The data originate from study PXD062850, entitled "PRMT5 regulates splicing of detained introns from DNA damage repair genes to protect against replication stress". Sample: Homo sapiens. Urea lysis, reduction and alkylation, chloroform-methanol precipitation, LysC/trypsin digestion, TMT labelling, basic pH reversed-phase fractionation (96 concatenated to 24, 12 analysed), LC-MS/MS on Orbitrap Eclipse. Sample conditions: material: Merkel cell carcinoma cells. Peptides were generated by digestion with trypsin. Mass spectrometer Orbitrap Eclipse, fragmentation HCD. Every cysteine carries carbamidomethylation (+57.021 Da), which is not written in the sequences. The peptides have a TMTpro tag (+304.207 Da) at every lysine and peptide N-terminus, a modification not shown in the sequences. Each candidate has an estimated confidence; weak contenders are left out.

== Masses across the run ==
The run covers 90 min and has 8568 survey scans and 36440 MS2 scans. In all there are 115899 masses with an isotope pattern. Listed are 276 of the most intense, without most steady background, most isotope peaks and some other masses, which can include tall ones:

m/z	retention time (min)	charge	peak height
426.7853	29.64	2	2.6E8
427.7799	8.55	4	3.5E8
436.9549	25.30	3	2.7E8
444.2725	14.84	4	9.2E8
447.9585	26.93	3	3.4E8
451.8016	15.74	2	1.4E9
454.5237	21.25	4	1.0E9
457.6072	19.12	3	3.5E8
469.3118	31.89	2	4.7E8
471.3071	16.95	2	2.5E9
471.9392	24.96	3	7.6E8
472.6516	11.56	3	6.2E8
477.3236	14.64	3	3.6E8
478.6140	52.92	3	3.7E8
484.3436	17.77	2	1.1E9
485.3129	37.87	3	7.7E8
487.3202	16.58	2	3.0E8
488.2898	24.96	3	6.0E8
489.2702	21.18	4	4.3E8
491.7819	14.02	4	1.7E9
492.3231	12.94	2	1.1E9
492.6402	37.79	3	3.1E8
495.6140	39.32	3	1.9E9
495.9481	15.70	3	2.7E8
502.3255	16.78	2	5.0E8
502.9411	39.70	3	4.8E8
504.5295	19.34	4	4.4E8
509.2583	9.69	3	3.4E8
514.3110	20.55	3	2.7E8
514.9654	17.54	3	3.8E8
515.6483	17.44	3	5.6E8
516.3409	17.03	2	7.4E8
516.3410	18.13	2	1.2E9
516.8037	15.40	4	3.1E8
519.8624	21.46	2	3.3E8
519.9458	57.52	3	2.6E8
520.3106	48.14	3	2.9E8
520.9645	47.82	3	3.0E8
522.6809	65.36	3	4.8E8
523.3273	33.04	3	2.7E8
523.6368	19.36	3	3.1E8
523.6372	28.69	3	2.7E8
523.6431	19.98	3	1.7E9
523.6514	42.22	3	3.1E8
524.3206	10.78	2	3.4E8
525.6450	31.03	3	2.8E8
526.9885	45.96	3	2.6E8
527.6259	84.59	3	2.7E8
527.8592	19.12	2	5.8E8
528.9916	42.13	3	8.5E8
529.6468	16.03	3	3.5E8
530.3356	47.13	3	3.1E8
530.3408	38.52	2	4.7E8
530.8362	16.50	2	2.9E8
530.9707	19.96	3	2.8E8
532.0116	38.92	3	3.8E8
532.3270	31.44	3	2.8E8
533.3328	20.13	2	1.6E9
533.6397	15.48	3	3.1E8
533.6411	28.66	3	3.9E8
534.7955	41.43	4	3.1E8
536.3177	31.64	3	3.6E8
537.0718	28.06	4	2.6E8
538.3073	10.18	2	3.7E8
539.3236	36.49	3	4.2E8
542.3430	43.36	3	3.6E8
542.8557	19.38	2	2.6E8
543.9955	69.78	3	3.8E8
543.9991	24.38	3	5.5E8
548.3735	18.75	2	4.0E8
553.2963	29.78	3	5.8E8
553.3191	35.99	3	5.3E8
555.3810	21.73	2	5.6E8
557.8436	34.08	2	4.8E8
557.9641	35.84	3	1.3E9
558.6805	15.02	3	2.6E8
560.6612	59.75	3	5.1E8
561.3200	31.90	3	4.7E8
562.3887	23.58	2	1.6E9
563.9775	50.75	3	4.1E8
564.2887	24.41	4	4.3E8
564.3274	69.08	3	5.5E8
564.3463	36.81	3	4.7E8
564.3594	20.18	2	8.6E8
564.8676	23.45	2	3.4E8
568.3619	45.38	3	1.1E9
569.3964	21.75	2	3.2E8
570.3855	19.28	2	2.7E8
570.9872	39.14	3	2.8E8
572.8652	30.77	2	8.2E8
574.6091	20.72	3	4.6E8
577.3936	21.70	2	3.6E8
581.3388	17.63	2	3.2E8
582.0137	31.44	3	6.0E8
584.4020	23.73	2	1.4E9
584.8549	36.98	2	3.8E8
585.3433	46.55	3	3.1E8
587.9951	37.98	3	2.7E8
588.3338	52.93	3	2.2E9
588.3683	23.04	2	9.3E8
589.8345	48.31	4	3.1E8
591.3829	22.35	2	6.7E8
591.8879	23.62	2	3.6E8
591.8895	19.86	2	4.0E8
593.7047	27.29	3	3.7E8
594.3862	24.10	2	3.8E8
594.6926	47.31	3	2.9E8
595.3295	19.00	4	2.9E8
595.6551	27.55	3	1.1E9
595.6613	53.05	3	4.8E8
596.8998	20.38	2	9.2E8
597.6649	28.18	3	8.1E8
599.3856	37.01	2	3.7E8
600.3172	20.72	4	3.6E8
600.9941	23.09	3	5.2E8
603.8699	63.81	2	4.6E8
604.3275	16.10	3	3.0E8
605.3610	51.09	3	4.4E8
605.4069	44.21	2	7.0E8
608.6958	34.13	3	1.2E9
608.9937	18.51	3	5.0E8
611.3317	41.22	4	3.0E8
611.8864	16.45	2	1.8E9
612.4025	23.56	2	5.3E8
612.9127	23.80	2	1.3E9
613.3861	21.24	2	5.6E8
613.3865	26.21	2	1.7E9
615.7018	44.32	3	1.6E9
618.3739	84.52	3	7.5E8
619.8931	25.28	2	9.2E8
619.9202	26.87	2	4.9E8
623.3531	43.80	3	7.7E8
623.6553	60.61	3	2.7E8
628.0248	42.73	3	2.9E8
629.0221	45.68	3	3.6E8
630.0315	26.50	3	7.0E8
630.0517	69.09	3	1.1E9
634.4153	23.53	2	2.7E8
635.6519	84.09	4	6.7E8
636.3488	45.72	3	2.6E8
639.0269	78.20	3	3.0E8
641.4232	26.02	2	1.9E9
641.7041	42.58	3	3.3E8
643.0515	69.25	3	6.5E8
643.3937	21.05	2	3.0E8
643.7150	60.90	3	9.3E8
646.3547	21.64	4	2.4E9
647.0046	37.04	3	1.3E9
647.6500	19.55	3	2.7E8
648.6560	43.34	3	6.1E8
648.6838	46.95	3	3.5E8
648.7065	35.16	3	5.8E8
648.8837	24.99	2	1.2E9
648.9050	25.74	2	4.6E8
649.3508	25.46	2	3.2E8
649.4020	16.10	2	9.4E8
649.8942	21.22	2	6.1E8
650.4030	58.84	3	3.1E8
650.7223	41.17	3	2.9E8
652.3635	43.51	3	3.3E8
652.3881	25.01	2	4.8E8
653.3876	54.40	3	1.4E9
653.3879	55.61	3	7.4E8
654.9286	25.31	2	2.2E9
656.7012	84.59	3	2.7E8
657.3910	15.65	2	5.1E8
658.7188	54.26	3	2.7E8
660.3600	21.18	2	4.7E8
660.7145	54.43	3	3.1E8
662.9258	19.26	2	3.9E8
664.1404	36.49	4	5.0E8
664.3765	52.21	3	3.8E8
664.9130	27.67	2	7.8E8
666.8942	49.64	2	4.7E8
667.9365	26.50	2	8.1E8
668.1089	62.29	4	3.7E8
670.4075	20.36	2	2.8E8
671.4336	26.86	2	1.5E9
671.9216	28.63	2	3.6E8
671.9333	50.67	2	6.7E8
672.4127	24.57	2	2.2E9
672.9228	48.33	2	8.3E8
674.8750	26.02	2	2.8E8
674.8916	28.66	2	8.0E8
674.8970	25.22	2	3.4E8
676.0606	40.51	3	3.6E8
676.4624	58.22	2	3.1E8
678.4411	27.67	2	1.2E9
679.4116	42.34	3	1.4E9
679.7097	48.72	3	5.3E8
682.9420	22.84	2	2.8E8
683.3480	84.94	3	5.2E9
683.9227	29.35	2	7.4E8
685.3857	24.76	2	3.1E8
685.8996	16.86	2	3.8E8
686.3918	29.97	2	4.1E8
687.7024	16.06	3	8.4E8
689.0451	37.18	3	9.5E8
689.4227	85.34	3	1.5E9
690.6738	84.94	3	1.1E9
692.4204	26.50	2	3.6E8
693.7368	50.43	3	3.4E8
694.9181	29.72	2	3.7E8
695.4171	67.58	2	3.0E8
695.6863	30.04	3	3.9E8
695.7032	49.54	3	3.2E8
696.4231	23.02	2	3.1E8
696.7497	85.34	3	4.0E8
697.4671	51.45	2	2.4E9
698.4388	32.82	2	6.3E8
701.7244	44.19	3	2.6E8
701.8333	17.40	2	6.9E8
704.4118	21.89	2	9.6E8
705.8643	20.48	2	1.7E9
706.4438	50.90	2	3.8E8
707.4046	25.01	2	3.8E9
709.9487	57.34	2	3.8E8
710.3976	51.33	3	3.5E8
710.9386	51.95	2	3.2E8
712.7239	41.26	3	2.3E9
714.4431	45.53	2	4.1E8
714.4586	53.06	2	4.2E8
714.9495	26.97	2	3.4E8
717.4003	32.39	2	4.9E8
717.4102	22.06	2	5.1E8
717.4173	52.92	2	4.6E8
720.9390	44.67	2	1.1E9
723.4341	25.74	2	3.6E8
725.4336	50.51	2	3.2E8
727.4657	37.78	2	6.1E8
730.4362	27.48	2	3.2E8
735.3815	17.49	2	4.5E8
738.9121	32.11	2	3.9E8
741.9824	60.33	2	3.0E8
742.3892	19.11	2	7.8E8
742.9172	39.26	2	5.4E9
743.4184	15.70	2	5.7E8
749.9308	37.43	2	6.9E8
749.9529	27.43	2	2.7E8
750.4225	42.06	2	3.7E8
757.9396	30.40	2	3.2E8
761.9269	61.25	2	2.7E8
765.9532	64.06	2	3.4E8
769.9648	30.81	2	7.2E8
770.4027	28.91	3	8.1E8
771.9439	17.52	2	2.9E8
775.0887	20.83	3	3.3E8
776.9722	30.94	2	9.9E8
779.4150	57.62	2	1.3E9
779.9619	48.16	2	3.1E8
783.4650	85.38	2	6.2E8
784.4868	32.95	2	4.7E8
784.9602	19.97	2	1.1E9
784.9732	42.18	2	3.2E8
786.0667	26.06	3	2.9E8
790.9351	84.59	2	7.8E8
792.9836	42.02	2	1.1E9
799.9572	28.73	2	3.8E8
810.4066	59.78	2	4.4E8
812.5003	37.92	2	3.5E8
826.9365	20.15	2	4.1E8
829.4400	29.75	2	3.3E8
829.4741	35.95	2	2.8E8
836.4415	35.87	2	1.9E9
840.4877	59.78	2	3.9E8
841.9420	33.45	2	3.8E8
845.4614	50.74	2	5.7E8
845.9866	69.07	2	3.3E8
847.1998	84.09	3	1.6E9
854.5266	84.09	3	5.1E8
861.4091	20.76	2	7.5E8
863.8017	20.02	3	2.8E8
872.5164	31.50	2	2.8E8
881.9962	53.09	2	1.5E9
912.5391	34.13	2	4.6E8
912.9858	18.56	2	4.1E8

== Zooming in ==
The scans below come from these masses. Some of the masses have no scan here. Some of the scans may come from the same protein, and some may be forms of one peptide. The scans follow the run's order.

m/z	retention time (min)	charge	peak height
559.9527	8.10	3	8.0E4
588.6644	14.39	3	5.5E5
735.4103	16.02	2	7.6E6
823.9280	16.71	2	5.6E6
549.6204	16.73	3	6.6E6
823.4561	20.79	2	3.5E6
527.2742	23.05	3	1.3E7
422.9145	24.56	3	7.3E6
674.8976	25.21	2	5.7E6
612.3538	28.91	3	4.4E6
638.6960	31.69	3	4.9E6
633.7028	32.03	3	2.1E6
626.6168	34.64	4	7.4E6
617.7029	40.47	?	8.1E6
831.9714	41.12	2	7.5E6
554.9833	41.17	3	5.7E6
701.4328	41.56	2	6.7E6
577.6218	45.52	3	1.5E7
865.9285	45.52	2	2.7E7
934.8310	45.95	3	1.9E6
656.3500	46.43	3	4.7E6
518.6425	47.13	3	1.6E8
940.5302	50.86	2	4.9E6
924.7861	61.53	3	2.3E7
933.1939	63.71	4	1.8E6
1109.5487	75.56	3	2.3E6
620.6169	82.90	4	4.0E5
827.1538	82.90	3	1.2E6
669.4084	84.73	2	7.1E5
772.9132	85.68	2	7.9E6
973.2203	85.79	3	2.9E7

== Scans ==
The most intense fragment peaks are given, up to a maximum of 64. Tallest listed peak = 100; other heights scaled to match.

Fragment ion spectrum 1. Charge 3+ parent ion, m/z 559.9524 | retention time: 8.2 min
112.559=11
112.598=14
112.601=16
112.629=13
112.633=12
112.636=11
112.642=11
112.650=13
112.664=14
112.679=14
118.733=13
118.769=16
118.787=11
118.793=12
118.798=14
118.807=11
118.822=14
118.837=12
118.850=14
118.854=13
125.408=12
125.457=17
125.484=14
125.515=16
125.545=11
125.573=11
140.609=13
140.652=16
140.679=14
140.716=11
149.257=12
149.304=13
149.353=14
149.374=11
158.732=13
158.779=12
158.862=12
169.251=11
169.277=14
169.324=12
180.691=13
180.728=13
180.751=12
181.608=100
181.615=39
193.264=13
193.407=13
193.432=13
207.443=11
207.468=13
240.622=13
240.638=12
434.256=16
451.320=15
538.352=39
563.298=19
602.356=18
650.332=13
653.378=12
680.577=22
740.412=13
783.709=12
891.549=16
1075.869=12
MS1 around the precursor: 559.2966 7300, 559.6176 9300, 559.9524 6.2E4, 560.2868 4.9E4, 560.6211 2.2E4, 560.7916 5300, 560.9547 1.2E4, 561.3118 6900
Identified fragments:
434.256,b1
451.320,y1
538.352,y2
563.298,b2
650.332,b3
653.378,y3
740.412,y4
Best candidate: EESSNSSDSK, probability 90%

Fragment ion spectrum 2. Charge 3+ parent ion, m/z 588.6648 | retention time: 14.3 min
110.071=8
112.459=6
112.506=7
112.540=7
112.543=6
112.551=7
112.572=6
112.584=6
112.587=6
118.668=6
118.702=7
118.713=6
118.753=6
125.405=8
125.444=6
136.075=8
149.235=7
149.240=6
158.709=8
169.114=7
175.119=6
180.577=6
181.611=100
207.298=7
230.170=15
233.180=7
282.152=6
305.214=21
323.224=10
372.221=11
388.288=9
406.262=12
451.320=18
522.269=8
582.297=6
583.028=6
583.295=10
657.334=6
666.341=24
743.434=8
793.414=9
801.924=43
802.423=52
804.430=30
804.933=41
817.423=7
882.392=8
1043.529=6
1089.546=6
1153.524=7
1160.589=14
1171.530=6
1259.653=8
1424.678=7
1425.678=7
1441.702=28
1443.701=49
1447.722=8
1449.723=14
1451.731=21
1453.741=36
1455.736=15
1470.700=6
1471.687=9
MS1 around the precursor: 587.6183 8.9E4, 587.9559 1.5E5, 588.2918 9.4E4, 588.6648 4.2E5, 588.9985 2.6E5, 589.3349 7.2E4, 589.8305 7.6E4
Identified fragments:
305.214,intact tag
406.262,b1
451.320,y1
1043.529,b8
1089.546,y8
1160.589,y9
1259.653,y10
Best candidate: TVVAGSSDAAQK with a sodium ion in place of a proton (+21.982 Da); the site is not settled, probability 40%; or anything else, probability 60%

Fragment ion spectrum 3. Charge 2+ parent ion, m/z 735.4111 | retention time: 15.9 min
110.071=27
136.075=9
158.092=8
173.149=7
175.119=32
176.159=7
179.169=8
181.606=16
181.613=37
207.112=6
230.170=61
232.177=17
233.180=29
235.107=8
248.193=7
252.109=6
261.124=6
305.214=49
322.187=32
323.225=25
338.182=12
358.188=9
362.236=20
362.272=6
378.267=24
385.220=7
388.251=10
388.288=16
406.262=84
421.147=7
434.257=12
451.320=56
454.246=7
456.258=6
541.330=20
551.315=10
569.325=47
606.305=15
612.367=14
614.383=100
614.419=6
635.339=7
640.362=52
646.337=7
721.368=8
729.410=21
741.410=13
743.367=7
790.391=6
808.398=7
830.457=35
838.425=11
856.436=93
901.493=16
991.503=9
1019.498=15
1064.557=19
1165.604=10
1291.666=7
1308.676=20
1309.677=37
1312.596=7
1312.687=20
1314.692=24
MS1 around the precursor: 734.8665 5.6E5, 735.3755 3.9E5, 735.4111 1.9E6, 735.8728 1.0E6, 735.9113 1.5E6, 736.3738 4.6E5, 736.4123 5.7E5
Identified fragments:
136.075,immonium Y
207.112,int. YA-CO
235.107,int. YA
305.214,intact tag
378.267,a1
406.262,b1
451.320,y1
541.330,a2
551.315,b2-H2O
569.325,b2
612.367,a3
614.383,y2
640.362,b3
729.410,y3
741.410,b4
830.457,y4
838.425,b5-H2O
856.436,b5
901.493,y5
991.503,a6
1019.498,b6
1064.557,y6
Best candidate: TYATDYK, probability 99%

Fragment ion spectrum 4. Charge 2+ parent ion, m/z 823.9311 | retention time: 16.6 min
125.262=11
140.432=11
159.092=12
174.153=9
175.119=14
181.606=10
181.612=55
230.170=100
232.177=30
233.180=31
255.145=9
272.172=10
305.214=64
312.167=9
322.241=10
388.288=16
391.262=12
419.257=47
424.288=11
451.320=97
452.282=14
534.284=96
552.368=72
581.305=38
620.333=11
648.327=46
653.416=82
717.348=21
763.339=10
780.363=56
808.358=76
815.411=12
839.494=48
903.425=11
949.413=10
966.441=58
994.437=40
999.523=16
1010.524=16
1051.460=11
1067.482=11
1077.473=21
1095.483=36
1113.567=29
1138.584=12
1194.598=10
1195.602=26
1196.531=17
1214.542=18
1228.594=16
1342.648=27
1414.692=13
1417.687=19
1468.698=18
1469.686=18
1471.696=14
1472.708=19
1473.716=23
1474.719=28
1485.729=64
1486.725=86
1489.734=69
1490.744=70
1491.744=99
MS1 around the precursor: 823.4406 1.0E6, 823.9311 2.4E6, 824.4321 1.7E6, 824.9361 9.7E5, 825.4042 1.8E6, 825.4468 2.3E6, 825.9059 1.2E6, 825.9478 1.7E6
Identified fragments:
159.092,immonium W
305.214,intact tag
391.262,a1
419.257,b1
451.320,y1
534.284,b2
552.368,y2
620.333,a3
648.327,b3
653.416,y3
780.363,a4
808.358,b4
815.411,p-NH3 2+
839.494,y4
966.441,a5
994.437,b5
999.523,y5
1077.473,b6-H2O
1095.483,b6
1113.567,y6
1196.531,b7
1228.594,y7
Best candidate: NDNCWTTK, probability 90%

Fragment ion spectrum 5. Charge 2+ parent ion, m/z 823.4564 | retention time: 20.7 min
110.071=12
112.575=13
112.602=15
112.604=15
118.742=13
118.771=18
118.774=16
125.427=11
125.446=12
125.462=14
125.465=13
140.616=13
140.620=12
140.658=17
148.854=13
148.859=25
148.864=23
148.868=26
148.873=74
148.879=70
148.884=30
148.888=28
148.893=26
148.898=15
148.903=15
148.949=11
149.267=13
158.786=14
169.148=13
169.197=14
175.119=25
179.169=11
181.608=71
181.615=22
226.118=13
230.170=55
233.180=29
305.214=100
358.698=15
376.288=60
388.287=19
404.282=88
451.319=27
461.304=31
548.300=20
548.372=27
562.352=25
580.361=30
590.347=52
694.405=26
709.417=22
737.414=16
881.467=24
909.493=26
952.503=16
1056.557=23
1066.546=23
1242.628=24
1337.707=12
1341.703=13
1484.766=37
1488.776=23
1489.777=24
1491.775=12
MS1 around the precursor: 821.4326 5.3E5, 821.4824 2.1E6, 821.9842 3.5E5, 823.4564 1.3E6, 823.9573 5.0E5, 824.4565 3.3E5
Identified fragments:
305.214,intact tag
376.288,a1
404.282,b1
461.304,b2
562.352,a3
580.361,y2
590.347,b3
694.405,y3
709.417,a4
737.414,b4
881.467,b6
909.493,y6
952.503,b7
1056.557,y7
1066.546,b8
1242.628,y9
Best candidate: VGEFSGANKE, probability 99%

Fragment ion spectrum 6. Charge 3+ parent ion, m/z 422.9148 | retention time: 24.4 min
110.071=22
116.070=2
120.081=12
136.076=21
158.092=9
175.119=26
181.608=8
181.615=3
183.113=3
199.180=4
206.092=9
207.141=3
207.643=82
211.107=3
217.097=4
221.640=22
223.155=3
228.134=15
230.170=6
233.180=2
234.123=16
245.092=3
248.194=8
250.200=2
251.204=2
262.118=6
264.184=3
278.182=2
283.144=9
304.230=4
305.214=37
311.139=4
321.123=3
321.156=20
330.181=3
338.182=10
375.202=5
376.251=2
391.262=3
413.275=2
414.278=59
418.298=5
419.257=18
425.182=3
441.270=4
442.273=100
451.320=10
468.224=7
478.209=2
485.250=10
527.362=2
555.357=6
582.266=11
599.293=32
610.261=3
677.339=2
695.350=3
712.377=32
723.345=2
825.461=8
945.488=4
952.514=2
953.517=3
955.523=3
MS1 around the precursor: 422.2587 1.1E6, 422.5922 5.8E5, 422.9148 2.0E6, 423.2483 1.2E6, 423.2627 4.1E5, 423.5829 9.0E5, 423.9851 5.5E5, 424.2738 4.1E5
Identified fragments:
110.071,immonium H
120.081,immonium F
136.076,immonium Y
158.092,y1-NH3
175.119,y1
221.640,b1 2+
228.134,int. LN
234.123,int. NF-CO
262.118,int. NF
278.182,b2 2+
283.144,int. FY-CO
305.214,intact tag
311.139,int. FY
321.156,y2-NH3
338.182,y2
375.202,int. LNF
414.278,a1
425.182,int. NFY
442.273,b1
468.224,y3-NH3
485.250,y3
527.362,a2
555.357,b2
582.266,y4-NH3
599.293,y4
695.350,y5-NH3
712.377,y5
825.461,y6
Best candidate: HILNFYR, probability 99%

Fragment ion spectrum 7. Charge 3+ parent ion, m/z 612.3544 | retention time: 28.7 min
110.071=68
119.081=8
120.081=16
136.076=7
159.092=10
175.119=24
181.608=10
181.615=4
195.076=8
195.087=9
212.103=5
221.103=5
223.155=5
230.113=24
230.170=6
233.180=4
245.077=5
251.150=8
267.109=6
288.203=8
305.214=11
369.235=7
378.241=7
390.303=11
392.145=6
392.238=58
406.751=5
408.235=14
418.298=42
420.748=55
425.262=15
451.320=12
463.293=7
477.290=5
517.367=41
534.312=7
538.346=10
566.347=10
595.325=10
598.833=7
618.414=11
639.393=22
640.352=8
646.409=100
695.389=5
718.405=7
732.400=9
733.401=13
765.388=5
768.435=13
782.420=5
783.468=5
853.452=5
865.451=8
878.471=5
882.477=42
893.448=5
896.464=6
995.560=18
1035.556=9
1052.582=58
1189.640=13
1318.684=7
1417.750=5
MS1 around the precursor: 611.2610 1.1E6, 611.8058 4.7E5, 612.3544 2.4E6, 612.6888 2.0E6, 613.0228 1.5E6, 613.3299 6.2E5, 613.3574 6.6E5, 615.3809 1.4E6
Identified fragments:
110.071,immonium H
175.119,y1
195.087,int. HG
223.155,int. IH-CO
251.150,int. IH
267.109,int. EH
288.203,y2
305.214,intact tag
390.303,a1
392.238,b4 2+
408.235,y3-NH3
418.298,b1
420.748,b5 2+
425.262,y3
477.290,b6 2+
517.367,b2
534.312,b7 2+
538.346,y4
595.325,y10 2+
598.833,b8 2+
618.414,a3
639.393,y5
640.352,b9-H2O 2+
646.409,b3
768.435,y6
783.468,b4
865.451,y7-NH3
882.477,y7
995.560,y8
1035.556,y9-NH3
1052.582,y9
1189.640,y10
1318.684,y11
1417.750,y12
Best candidate: LVEHGLNETIHIR, probability 99%

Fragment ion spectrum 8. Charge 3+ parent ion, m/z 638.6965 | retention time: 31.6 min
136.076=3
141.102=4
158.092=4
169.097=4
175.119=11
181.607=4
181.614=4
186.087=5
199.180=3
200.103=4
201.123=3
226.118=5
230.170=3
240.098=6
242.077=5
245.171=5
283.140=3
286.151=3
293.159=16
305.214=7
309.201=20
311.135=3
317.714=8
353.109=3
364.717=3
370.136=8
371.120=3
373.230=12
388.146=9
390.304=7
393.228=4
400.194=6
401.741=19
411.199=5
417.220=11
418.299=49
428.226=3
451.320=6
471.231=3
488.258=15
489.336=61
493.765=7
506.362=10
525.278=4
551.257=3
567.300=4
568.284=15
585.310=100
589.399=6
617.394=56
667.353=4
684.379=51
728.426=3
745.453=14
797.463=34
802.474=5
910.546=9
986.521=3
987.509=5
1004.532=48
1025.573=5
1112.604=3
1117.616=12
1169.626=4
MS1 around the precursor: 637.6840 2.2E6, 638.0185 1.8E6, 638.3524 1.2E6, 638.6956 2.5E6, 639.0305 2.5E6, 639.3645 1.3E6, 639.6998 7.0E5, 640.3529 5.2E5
Identified fragments:
141.102,int. PA-CO
158.092,y1-NH3
169.097,int. PA
175.119,y1
186.087,int. QG
200.103,int. AQ
226.118,int. PAG
283.140,int. PAGG
286.151,y2-NH3
293.159,y6 2+
305.214,intact tag
388.146,int. QGSD
390.304,a1
400.194,y4-NH3
411.199,int. PAGGQ
417.220,y4
418.299,b1
471.231,y5-NH3
488.258,y5
489.336,b2
568.284,y6-NH3
585.310,y6
589.399,a3
617.394,b3
667.353,y7-NH3
684.379,y7
728.426,b4-NH3
745.453,b4
797.463,y8
802.474,b5
910.546,y9
986.521,b7-H2O
987.509,b7-NH3
1004.532,b7
1025.573,y10
1112.604,y11
1117.616,b8
1169.626,y12
Best candidate: LAQQGSDLIVPAGGQR, probability 99%

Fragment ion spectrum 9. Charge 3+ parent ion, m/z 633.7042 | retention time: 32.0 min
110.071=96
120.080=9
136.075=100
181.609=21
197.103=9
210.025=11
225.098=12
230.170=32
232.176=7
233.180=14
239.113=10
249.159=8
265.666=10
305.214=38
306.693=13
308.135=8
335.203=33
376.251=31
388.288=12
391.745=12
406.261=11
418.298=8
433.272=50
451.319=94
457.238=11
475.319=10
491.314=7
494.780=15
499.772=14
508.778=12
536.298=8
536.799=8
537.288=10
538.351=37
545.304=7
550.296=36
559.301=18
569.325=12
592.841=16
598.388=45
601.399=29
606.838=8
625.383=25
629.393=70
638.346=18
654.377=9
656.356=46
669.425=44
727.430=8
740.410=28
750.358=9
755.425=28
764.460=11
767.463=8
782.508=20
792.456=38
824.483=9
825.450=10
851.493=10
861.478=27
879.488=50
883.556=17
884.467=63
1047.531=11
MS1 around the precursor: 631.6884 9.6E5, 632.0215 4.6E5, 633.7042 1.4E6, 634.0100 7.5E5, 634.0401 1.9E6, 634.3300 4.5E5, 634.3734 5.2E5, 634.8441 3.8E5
Identified fragments:
110.071,immonium H
120.080,immonium F
136.075,immonium Y
197.103,int. SH-CO
225.098,int. SH
239.113,int. HT
305.214,intact tag
376.251,b1
433.272,b2
451.319,y1
499.772,b7-H2O 2+
508.778,b7 2+
550.296,b8-H2O 2+
559.301,b8 2+
598.388,y2
601.399,a4
606.838,b9-H2O 2+
629.393,b4
669.425,y3
764.460,a5
782.508,y4
792.456,b5
851.493,a6
861.478,b6-H2O
879.488,b6
883.556,y5
Best candidate: AGPVYSHTLAFK, probability 99%

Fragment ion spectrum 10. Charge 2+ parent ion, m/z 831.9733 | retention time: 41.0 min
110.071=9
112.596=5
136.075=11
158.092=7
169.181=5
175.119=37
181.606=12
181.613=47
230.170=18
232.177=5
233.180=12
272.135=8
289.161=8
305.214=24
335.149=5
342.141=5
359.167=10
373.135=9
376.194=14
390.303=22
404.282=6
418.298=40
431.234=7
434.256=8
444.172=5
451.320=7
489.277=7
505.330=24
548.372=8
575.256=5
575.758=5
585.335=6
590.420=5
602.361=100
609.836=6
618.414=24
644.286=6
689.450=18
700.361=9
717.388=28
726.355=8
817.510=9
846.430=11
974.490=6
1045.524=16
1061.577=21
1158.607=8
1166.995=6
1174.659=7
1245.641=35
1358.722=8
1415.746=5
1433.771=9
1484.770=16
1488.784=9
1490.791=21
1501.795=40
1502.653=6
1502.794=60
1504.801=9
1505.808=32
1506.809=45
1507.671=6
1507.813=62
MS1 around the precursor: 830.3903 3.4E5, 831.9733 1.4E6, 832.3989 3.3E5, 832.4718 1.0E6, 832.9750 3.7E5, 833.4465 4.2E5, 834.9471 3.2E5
Identified fragments:
158.092,y1-NH3
175.119,y1
272.135,y2-NH3
289.161,y2
305.214,intact tag
359.167,y3-NH3
373.135,int. QED
376.194,y3
390.303,a1
418.298,b1
444.172,int. AQED
489.277,y4
505.330,b2
585.335,y5-NH3
590.420,a3
602.361,y5
618.414,b3
689.450,b4
700.361,y6-NH3
717.388,y6
817.510,b5
846.430,y7
974.490,y8
1045.524,y9
1061.577,b7
1158.607,y10
1174.659,b8
1245.641,y11
Best candidate: LSLAQEDLISNR, probability 99%

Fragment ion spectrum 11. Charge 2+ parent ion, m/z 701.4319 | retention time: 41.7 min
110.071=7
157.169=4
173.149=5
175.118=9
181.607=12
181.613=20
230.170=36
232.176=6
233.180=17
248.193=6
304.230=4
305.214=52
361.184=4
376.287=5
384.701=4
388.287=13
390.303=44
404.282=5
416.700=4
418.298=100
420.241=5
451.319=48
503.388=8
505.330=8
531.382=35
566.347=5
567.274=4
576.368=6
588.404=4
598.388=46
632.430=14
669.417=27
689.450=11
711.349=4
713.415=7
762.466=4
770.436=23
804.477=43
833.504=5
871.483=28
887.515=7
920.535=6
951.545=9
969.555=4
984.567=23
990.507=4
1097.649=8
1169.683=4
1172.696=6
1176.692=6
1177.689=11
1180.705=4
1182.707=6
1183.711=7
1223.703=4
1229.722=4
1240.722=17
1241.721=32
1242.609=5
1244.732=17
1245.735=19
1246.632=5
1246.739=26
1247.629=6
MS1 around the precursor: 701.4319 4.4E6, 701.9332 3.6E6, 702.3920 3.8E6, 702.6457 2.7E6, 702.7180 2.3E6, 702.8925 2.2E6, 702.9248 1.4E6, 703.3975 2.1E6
Identified fragments:
305.214,intact tag
390.303,a1
418.298,b1
451.319,y1
503.388,a2
531.382,b2
598.388,y2
632.430,b3
689.450,b4
713.415,y3
770.436,y4
804.477,b5
871.483,y5
951.545,b6
984.567,y6
Best candidate: LITGDFK, probability 99%

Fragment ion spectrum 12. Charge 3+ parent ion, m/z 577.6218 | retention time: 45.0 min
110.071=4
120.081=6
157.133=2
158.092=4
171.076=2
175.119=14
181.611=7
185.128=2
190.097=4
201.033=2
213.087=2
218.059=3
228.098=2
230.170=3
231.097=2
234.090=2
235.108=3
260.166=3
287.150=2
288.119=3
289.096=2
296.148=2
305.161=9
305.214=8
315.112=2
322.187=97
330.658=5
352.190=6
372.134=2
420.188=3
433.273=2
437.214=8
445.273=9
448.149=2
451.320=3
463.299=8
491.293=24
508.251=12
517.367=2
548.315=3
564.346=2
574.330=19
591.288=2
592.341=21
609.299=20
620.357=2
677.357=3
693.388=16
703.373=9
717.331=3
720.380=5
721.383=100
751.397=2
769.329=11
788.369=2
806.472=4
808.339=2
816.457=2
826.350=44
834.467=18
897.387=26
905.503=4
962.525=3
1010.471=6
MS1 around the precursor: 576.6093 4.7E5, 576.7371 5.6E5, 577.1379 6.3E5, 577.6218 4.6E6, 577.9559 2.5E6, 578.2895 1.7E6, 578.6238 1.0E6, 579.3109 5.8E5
Identified fragments:
120.081,immonium F
157.133,int. LA-CO
158.092,y1-NH3
175.119,y1
185.128,int. LA
213.087,int. TE-H2O
218.059,int. GC
231.097,int. TE
288.119,int. TAD
289.096,int. AGC
296.148,y5-H2O 2+
305.161,y2-NH3
305.214,intact tag
322.187,y2
420.188,y3-NH3
437.214,y3
448.149,int. CTAD
463.299,a1
491.293,b1
508.251,y4
564.346,a2
574.330,b2-H2O
591.288,y5-H2O
592.341,b2
609.299,y5
693.388,a3
703.373,b3-H2O
721.383,b3
769.329,y6
806.472,a4
808.339,y7-H2O
816.457,b4-H2O
826.350,y7
834.467,b4
897.387,y8
905.503,b5
962.525,b6
1010.471,y9
Best candidate: WTELAGCTADFR, probability 99%

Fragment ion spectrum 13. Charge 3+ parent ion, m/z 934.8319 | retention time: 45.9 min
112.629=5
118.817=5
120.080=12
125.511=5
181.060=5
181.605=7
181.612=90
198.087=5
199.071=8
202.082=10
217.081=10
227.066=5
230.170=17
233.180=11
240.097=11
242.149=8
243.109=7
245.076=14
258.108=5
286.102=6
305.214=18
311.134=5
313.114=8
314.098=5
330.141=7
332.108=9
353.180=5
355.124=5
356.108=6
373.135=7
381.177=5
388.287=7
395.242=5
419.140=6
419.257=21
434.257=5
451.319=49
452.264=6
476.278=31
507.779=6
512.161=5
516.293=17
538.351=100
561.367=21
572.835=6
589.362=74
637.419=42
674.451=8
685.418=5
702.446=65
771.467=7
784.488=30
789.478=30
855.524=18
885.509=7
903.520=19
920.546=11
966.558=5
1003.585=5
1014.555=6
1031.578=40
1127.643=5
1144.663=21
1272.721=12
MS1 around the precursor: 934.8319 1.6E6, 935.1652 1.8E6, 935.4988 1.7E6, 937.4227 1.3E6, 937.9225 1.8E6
Identified fragments:
120.080,immonium F
199.071,int. SE-H2O
202.082,int. SN
217.081,int. SE
227.066,int. ED-H2O
240.097,int. EQ-H2O
242.149,int. QL
243.109,int. NQ
245.076,int. ED
258.108,int. EQ
305.214,intact tag
314.098,int. SED-H2O
330.141,int. SNQ
332.108,int. SED
355.124,int. DEQ-H2O
373.135,int. DEQ
419.140,int. SSED
419.257,b1
451.319,y1
476.278,b2
538.351,y2
561.367,a3
589.362,b3
637.419,y3
674.451,a4
685.418,b4-NH3
702.446,b4
771.467,b5-H2O
784.488,y4
789.478,b5
855.524,y5
885.509,b6-H2O
903.520,b6
966.558,y6-NH3
1003.585,a7
1014.555,b7-NH3
1031.578,b7
1127.643,b8-NH3
1144.663,b8
1272.721,b9
Best candidate: NGLLSNQLQSSEDEQAFVSK, probability 99%

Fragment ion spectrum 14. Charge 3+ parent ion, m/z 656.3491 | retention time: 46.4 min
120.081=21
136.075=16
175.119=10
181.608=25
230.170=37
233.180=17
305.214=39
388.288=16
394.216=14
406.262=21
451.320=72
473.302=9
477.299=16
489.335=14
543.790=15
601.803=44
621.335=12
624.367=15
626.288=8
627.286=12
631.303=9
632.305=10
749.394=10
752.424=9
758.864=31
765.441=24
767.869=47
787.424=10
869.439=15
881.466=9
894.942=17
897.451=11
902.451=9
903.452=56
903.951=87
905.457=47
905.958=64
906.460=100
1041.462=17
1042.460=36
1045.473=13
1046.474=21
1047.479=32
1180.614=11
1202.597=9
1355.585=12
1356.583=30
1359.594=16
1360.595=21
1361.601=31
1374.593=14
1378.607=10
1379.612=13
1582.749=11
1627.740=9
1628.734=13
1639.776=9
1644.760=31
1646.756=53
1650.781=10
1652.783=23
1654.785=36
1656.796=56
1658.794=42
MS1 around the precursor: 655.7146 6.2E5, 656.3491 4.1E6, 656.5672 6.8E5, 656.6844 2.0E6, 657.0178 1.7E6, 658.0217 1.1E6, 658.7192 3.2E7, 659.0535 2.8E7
Identified fragments:
120.081,immonium F
305.214,intact tag
406.262,b1
451.320,y1
477.299,b2
543.790,y8 2+
624.367,b3
752.424,b4
765.441,y5
881.466,b5
902.451,y6
1202.597,b8
Best candidate: TAFQEALDAAGDK plus a sodium ion in place of a proton (+21.982 Da), site not determined, probability 40%; or anything else, probability 60%

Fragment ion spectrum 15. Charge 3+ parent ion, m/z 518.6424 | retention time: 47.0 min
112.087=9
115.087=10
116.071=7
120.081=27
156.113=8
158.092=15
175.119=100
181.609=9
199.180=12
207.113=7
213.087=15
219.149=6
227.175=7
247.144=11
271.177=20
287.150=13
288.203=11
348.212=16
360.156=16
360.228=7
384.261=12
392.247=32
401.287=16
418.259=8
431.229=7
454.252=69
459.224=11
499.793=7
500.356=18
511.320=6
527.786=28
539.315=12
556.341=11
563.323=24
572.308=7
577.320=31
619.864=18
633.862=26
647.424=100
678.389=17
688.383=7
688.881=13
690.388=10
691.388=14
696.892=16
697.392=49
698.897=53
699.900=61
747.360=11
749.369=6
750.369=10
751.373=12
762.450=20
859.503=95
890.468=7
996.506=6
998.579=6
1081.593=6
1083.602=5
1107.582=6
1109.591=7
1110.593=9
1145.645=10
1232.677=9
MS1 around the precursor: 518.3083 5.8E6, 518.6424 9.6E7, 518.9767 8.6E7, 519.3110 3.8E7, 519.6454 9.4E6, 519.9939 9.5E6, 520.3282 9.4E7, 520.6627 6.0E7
Identified fragments:
112.087,immonium R-NH3
120.081,immonium F
158.092,y1-NH3
175.119,y1
199.180,int. LI-CO
213.087,int. PD
219.149,int. FV-CO
227.175,int. LI
247.144,int. FV
271.177,y2-NH3
288.203,y2
348.212,b3 2+
360.156,int. PDF
360.228,int. FVL
384.261,y3-NH3
392.247,b1
401.287,y3
454.252,b5 2+
459.224,int. PDFV
499.793,y8-NH3 2+
500.356,y4
511.320,a2
527.786,b6 2+
539.315,b2
572.308,int. PDFVL
577.320,b7 2+
633.862,b8 2+
647.424,y5
678.389,b3-NH3
762.450,y6
859.503,y7
890.468,b5-NH3
998.579,y8-NH3
1145.645,y9-NH3
Best candidate: SFRPDFVLIR, probability 99%

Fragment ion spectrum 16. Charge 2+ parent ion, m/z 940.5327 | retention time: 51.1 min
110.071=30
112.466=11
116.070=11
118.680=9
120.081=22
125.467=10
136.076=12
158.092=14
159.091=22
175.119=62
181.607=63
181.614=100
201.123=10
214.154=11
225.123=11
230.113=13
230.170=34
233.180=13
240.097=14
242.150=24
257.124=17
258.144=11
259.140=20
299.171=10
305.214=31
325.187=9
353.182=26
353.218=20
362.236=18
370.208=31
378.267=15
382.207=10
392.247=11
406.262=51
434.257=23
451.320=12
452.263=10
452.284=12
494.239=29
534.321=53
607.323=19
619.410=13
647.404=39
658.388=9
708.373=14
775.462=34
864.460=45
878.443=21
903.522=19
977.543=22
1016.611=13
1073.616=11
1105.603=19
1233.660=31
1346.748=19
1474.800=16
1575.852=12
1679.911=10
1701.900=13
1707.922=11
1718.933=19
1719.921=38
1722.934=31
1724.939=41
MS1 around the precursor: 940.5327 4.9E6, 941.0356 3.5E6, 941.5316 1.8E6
Identified fragments:
158.092,y1-NH3
175.119,y1
258.144,int. GVT
259.140,y2-NH3
299.171,int. QLG
305.214,intact tag
370.208,int. QLQ
378.267,a1
406.262,b1
494.239,y4
534.321,b2
607.323,y5
619.410,a3
647.404,b3
708.373,y6
775.462,b4
864.460,y8
903.522,b5
977.543,y9
1016.611,b6
1105.603,y10
1233.660,y11
1346.748,y12
1474.800,y13
Best candidate: TQLQQLGVTLSMTR, probability 99%

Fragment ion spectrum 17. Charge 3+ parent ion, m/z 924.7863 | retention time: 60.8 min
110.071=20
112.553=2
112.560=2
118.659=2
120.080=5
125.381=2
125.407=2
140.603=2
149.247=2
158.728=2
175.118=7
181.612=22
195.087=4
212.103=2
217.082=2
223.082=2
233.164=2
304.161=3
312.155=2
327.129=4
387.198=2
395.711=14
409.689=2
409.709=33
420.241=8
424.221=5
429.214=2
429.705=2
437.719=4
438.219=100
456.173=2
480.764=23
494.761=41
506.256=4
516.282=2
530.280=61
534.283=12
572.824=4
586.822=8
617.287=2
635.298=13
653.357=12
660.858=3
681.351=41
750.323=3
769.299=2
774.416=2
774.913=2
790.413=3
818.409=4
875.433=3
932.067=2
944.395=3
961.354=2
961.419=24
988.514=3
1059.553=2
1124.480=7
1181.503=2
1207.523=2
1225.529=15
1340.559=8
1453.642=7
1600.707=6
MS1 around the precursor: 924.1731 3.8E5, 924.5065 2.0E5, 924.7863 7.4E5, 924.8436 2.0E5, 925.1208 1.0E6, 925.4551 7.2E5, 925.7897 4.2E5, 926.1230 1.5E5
Identified fragments:
110.071,immonium H
120.080,immonium F
175.118,y1
195.087,int. HG
212.103,int. PN
217.082,int. DT
304.161,y2
327.129,int. PND
387.198,y3-H2O
409.709,b4 2+
420.241,b1
429.214,b5-H2O 2+
429.705,b5-NH3 2+
438.219,b5 2+
456.173,int. PNDE
494.761,b6 2+
506.256,y4
530.280,b7 2+
534.283,b2
586.822,b8 2+
617.287,y5-H2O
635.298,y5
653.357,a3
681.351,b3
750.323,y6
774.416,b11 2+
774.913,b11 2+ iso1
790.413,a4
818.409,b4
875.433,b5
944.395,y8-NH3
961.419,y8
988.514,b6
1059.553,b7
1124.480,y9
1207.523,y10-H2O
1225.529,y10
1340.559,y11
1453.642,y12
1600.707,y13
Best candidate: DNFHGLAIFLDTYPNDETTER, probability 99%

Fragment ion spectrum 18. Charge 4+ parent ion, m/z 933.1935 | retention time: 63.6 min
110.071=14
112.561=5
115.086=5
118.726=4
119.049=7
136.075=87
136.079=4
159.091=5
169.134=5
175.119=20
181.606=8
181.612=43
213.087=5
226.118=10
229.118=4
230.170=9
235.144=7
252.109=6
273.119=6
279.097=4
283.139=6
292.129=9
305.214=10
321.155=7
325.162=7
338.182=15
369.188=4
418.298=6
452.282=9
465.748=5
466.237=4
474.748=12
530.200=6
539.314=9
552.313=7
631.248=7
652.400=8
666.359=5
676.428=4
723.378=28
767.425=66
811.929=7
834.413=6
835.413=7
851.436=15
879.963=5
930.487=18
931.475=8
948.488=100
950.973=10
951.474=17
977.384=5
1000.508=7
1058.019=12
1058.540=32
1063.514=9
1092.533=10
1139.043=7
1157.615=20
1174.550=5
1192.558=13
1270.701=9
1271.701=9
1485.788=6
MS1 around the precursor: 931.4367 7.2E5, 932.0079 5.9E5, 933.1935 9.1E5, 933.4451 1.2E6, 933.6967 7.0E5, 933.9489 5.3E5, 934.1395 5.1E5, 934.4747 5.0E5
Identified fragments: none made
Best candidate: no reliable match

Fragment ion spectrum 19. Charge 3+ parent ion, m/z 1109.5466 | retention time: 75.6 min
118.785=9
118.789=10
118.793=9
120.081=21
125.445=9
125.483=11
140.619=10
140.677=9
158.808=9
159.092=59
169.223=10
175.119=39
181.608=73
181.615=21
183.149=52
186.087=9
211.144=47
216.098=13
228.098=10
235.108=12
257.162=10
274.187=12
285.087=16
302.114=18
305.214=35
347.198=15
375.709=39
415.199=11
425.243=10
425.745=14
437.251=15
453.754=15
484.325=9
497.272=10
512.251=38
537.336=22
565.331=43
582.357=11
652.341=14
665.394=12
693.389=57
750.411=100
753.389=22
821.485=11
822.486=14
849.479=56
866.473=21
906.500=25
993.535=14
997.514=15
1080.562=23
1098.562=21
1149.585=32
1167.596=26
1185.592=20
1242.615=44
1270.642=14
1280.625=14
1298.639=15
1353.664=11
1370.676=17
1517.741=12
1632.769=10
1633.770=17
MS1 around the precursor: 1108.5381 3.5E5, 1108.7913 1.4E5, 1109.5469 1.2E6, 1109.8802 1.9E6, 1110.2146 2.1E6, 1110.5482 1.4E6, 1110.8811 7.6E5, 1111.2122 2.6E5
Identified fragments:
120.081,immonium F
159.092,immonium W
175.119,y1
183.149,int. PL-CO
186.087,int. QG
211.144,int. PL
216.098,int. SQ
257.162,y2-NH3
274.187,y2
302.114,int. WD
305.214,intact tag
415.199,int. LWD
437.251,y3
512.251,int. PLWD
537.336,a2
565.331,b2
652.341,y5
665.394,a3
693.389,b3
750.411,b4
753.389,y6
821.485,a5
849.479,b5
866.473,y7
906.500,b6
993.535,b7
997.514,y8
1080.562,b8
1098.562,y9
1149.585,b9-H2O
1167.596,b9
1185.592,y10
1242.615,y11
1270.642,a10
1280.625,b10-H2O
1298.639,b10
1370.676,y12
1517.741,y13
1632.769,y14
1633.770,y14 iso1
Best candidate: PYQGVGSSSMPLWDFQGSTMLTSQYVR, probability 99%

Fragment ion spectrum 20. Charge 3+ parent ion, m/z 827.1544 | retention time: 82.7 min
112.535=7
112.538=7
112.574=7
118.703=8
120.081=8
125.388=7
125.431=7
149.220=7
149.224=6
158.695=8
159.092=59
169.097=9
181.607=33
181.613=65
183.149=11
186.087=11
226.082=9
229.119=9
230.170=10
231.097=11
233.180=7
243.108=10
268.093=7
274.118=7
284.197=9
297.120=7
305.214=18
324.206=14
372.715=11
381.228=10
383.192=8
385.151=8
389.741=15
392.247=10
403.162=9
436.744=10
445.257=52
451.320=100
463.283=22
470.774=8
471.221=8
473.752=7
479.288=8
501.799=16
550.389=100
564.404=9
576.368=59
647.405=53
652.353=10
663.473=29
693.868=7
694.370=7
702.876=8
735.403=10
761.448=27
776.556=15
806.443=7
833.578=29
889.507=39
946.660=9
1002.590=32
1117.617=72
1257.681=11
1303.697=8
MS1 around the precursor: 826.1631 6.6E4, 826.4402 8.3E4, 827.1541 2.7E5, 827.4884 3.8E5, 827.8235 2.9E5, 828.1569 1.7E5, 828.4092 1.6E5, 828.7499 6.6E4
Identified fragments:
159.092,immonium W
186.087,int. AN
229.119,int. ID
231.097,int. TE
243.108,int. NQ
284.197,int. IGL
305.214,intact tag
385.151,int. DWT-H2O
392.247,b1
403.162,int. DWT
451.320,y1
463.283,b2
471.221,int. NQID
550.389,y2
576.368,b3
647.405,b4
663.473,y3
761.448,b5
776.556,y4
833.578,y5
889.507,b6
946.660,y6
1002.590,b7
1117.617,b8
1303.697,b9
Best candidate: SALANQIDWTEIGLIVK, probability 99%

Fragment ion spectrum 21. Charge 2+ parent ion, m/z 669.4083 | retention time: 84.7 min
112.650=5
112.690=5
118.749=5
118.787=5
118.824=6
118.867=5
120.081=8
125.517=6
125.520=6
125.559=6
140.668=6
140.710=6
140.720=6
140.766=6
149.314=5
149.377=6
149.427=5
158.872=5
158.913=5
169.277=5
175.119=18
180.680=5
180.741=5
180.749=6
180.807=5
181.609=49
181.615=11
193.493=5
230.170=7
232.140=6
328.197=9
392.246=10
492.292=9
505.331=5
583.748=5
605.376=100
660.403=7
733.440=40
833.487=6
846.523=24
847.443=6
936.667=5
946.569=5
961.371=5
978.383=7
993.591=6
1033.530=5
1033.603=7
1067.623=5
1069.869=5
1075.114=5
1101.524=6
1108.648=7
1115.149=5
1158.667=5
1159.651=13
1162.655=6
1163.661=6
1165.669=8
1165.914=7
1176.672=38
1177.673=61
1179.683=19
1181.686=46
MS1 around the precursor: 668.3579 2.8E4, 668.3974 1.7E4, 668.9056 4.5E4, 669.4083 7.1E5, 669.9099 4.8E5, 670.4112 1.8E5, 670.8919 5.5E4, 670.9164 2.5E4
Identified fragments:
120.081,immonium F
175.119,y1
232.140,y2
328.197,y3-NH3
392.246,b1
492.292,y4
505.331,b2
605.376,y5
660.403,p-H2O 2+
733.440,b4
833.487,y7
846.523,b5
946.569,y8
993.591,b6
Best candidate: SILDLFLGR, probability 99%

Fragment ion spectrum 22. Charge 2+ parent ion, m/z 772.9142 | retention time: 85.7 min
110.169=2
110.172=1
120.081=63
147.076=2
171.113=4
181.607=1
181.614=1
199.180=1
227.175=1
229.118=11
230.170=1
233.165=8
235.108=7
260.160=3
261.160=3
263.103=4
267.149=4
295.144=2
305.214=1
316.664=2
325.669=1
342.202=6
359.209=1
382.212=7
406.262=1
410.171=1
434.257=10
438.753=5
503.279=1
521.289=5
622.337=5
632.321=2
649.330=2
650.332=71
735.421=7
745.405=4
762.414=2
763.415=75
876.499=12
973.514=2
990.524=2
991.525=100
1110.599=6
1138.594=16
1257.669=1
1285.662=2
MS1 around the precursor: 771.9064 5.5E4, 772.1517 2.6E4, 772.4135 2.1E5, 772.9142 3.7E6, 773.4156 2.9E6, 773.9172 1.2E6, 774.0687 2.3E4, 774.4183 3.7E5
Identified fragments: none made
Best candidate: not identified

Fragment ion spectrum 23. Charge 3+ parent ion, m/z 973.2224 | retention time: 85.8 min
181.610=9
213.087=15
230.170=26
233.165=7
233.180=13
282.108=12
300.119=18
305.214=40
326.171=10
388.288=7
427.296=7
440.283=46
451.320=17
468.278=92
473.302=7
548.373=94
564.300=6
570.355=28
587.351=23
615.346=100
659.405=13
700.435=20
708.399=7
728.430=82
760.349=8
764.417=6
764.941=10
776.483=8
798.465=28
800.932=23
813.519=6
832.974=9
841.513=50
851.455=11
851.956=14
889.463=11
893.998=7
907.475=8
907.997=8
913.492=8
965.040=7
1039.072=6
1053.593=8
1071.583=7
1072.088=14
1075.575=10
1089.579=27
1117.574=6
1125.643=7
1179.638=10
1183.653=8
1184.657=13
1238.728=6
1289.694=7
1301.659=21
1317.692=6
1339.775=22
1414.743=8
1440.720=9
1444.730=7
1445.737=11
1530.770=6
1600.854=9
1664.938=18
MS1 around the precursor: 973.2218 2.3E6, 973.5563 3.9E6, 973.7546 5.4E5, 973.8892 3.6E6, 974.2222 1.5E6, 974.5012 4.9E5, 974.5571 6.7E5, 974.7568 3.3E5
Identified fragments: none made
Best candidate: no peptide assigned

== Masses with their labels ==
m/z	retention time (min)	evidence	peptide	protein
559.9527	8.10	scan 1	EESSNSSDSK	NEMF
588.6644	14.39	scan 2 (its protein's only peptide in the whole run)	TVVAGSSDAAQK, carrying a sodium ion in place of a proton (+21.982 Da) at an undetermined site (only a guess)	DDAH2, if the peptide is right (rests on one peptide)
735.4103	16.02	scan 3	TYATDYK	SLC1A4
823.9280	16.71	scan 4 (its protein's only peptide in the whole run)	NDNCWTTK	TMEM87B (rests on one peptide)
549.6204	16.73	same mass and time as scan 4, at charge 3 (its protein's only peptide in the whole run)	NDNCWTTK	TMEM87B (rests on one peptide)
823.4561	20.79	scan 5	VGEFSGANKE	TXN
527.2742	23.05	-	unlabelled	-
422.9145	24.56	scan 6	HILNFYR	KCND2
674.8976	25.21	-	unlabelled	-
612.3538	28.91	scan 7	LVEHGLNETIHIR	NUP54
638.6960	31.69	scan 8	LAQQGSDLIVPAGGQR	ARFIP1
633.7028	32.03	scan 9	AGPVYSHTLAFK	TTI1
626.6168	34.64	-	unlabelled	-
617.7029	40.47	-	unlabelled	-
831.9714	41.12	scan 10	LSLAQEDLISNR	EEA1
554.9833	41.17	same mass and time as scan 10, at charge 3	LSLAQEDLISNR	EEA1
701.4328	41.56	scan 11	LITGDFK	TTI1
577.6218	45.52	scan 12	WTELAGCTADFR	LMAN2
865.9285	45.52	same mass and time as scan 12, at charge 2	WTELAGCTADFR	LMAN2
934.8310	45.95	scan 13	NGLLSNQLQSSEDEQAFVSK	KCND2
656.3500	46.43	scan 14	TAFQEALDAAGDK plus a sodium ion in place of a proton (+21.982 Da), site not determined (only a guess)	TXN, if the peptide is right
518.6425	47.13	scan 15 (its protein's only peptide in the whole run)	SFRPDFVLIR	SYN2 (rests on one peptide)
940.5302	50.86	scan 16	TQLQQLGVTLSMTR	NUP54
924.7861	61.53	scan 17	DNFHGLAIFLDTYPNDETTER	LMAN2
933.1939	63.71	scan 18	unlabelled	-
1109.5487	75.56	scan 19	PYQGVGSSSMPLWDFQGSTMLTSQYVR	LMAN2
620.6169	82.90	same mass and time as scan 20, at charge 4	SALANQIDWTEIGLIVK	NEMF
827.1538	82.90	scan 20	SALANQIDWTEIGLIVK	NEMF
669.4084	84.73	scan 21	SILDLFLGR	HAX1
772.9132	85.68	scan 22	unlabelled	-
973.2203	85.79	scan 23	unlabelled	-

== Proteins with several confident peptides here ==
- Scans 1 and 20: 2 peptides of Ribosome quality control complex subunit NEMF (NEMF, O60524). These scans cover residues 367-383 and 800-809 of its 1076 residues.
- Scans 6 and 13: 2 peptides of A-type voltage-gated potassium channel KCND2 (KCND2, Q9NZV8). These scans cover residues 94-100 and 450-469 of its 630 residues.
- Scans 7 and 16: 2 peptides of Nucleoporin p54 (NUP54, Q7Z3B4). These scans cover residues 272-285 and 490-502 of its 507 residues.
- Scans 9 and 11: 2 peptides of TELO2-interacting protein 1 homolog (TTI1, O43156). These scans cover residues 220-226 and 970-981 of its 1089 residues.
- Scans 12, 17 and 19: 3 peptides of Vesicular integral-membrane protein VIP36 (LMAN2, Q12907). These scans cover residues 63-89, 152-172 and 196-207 of its 356 residues.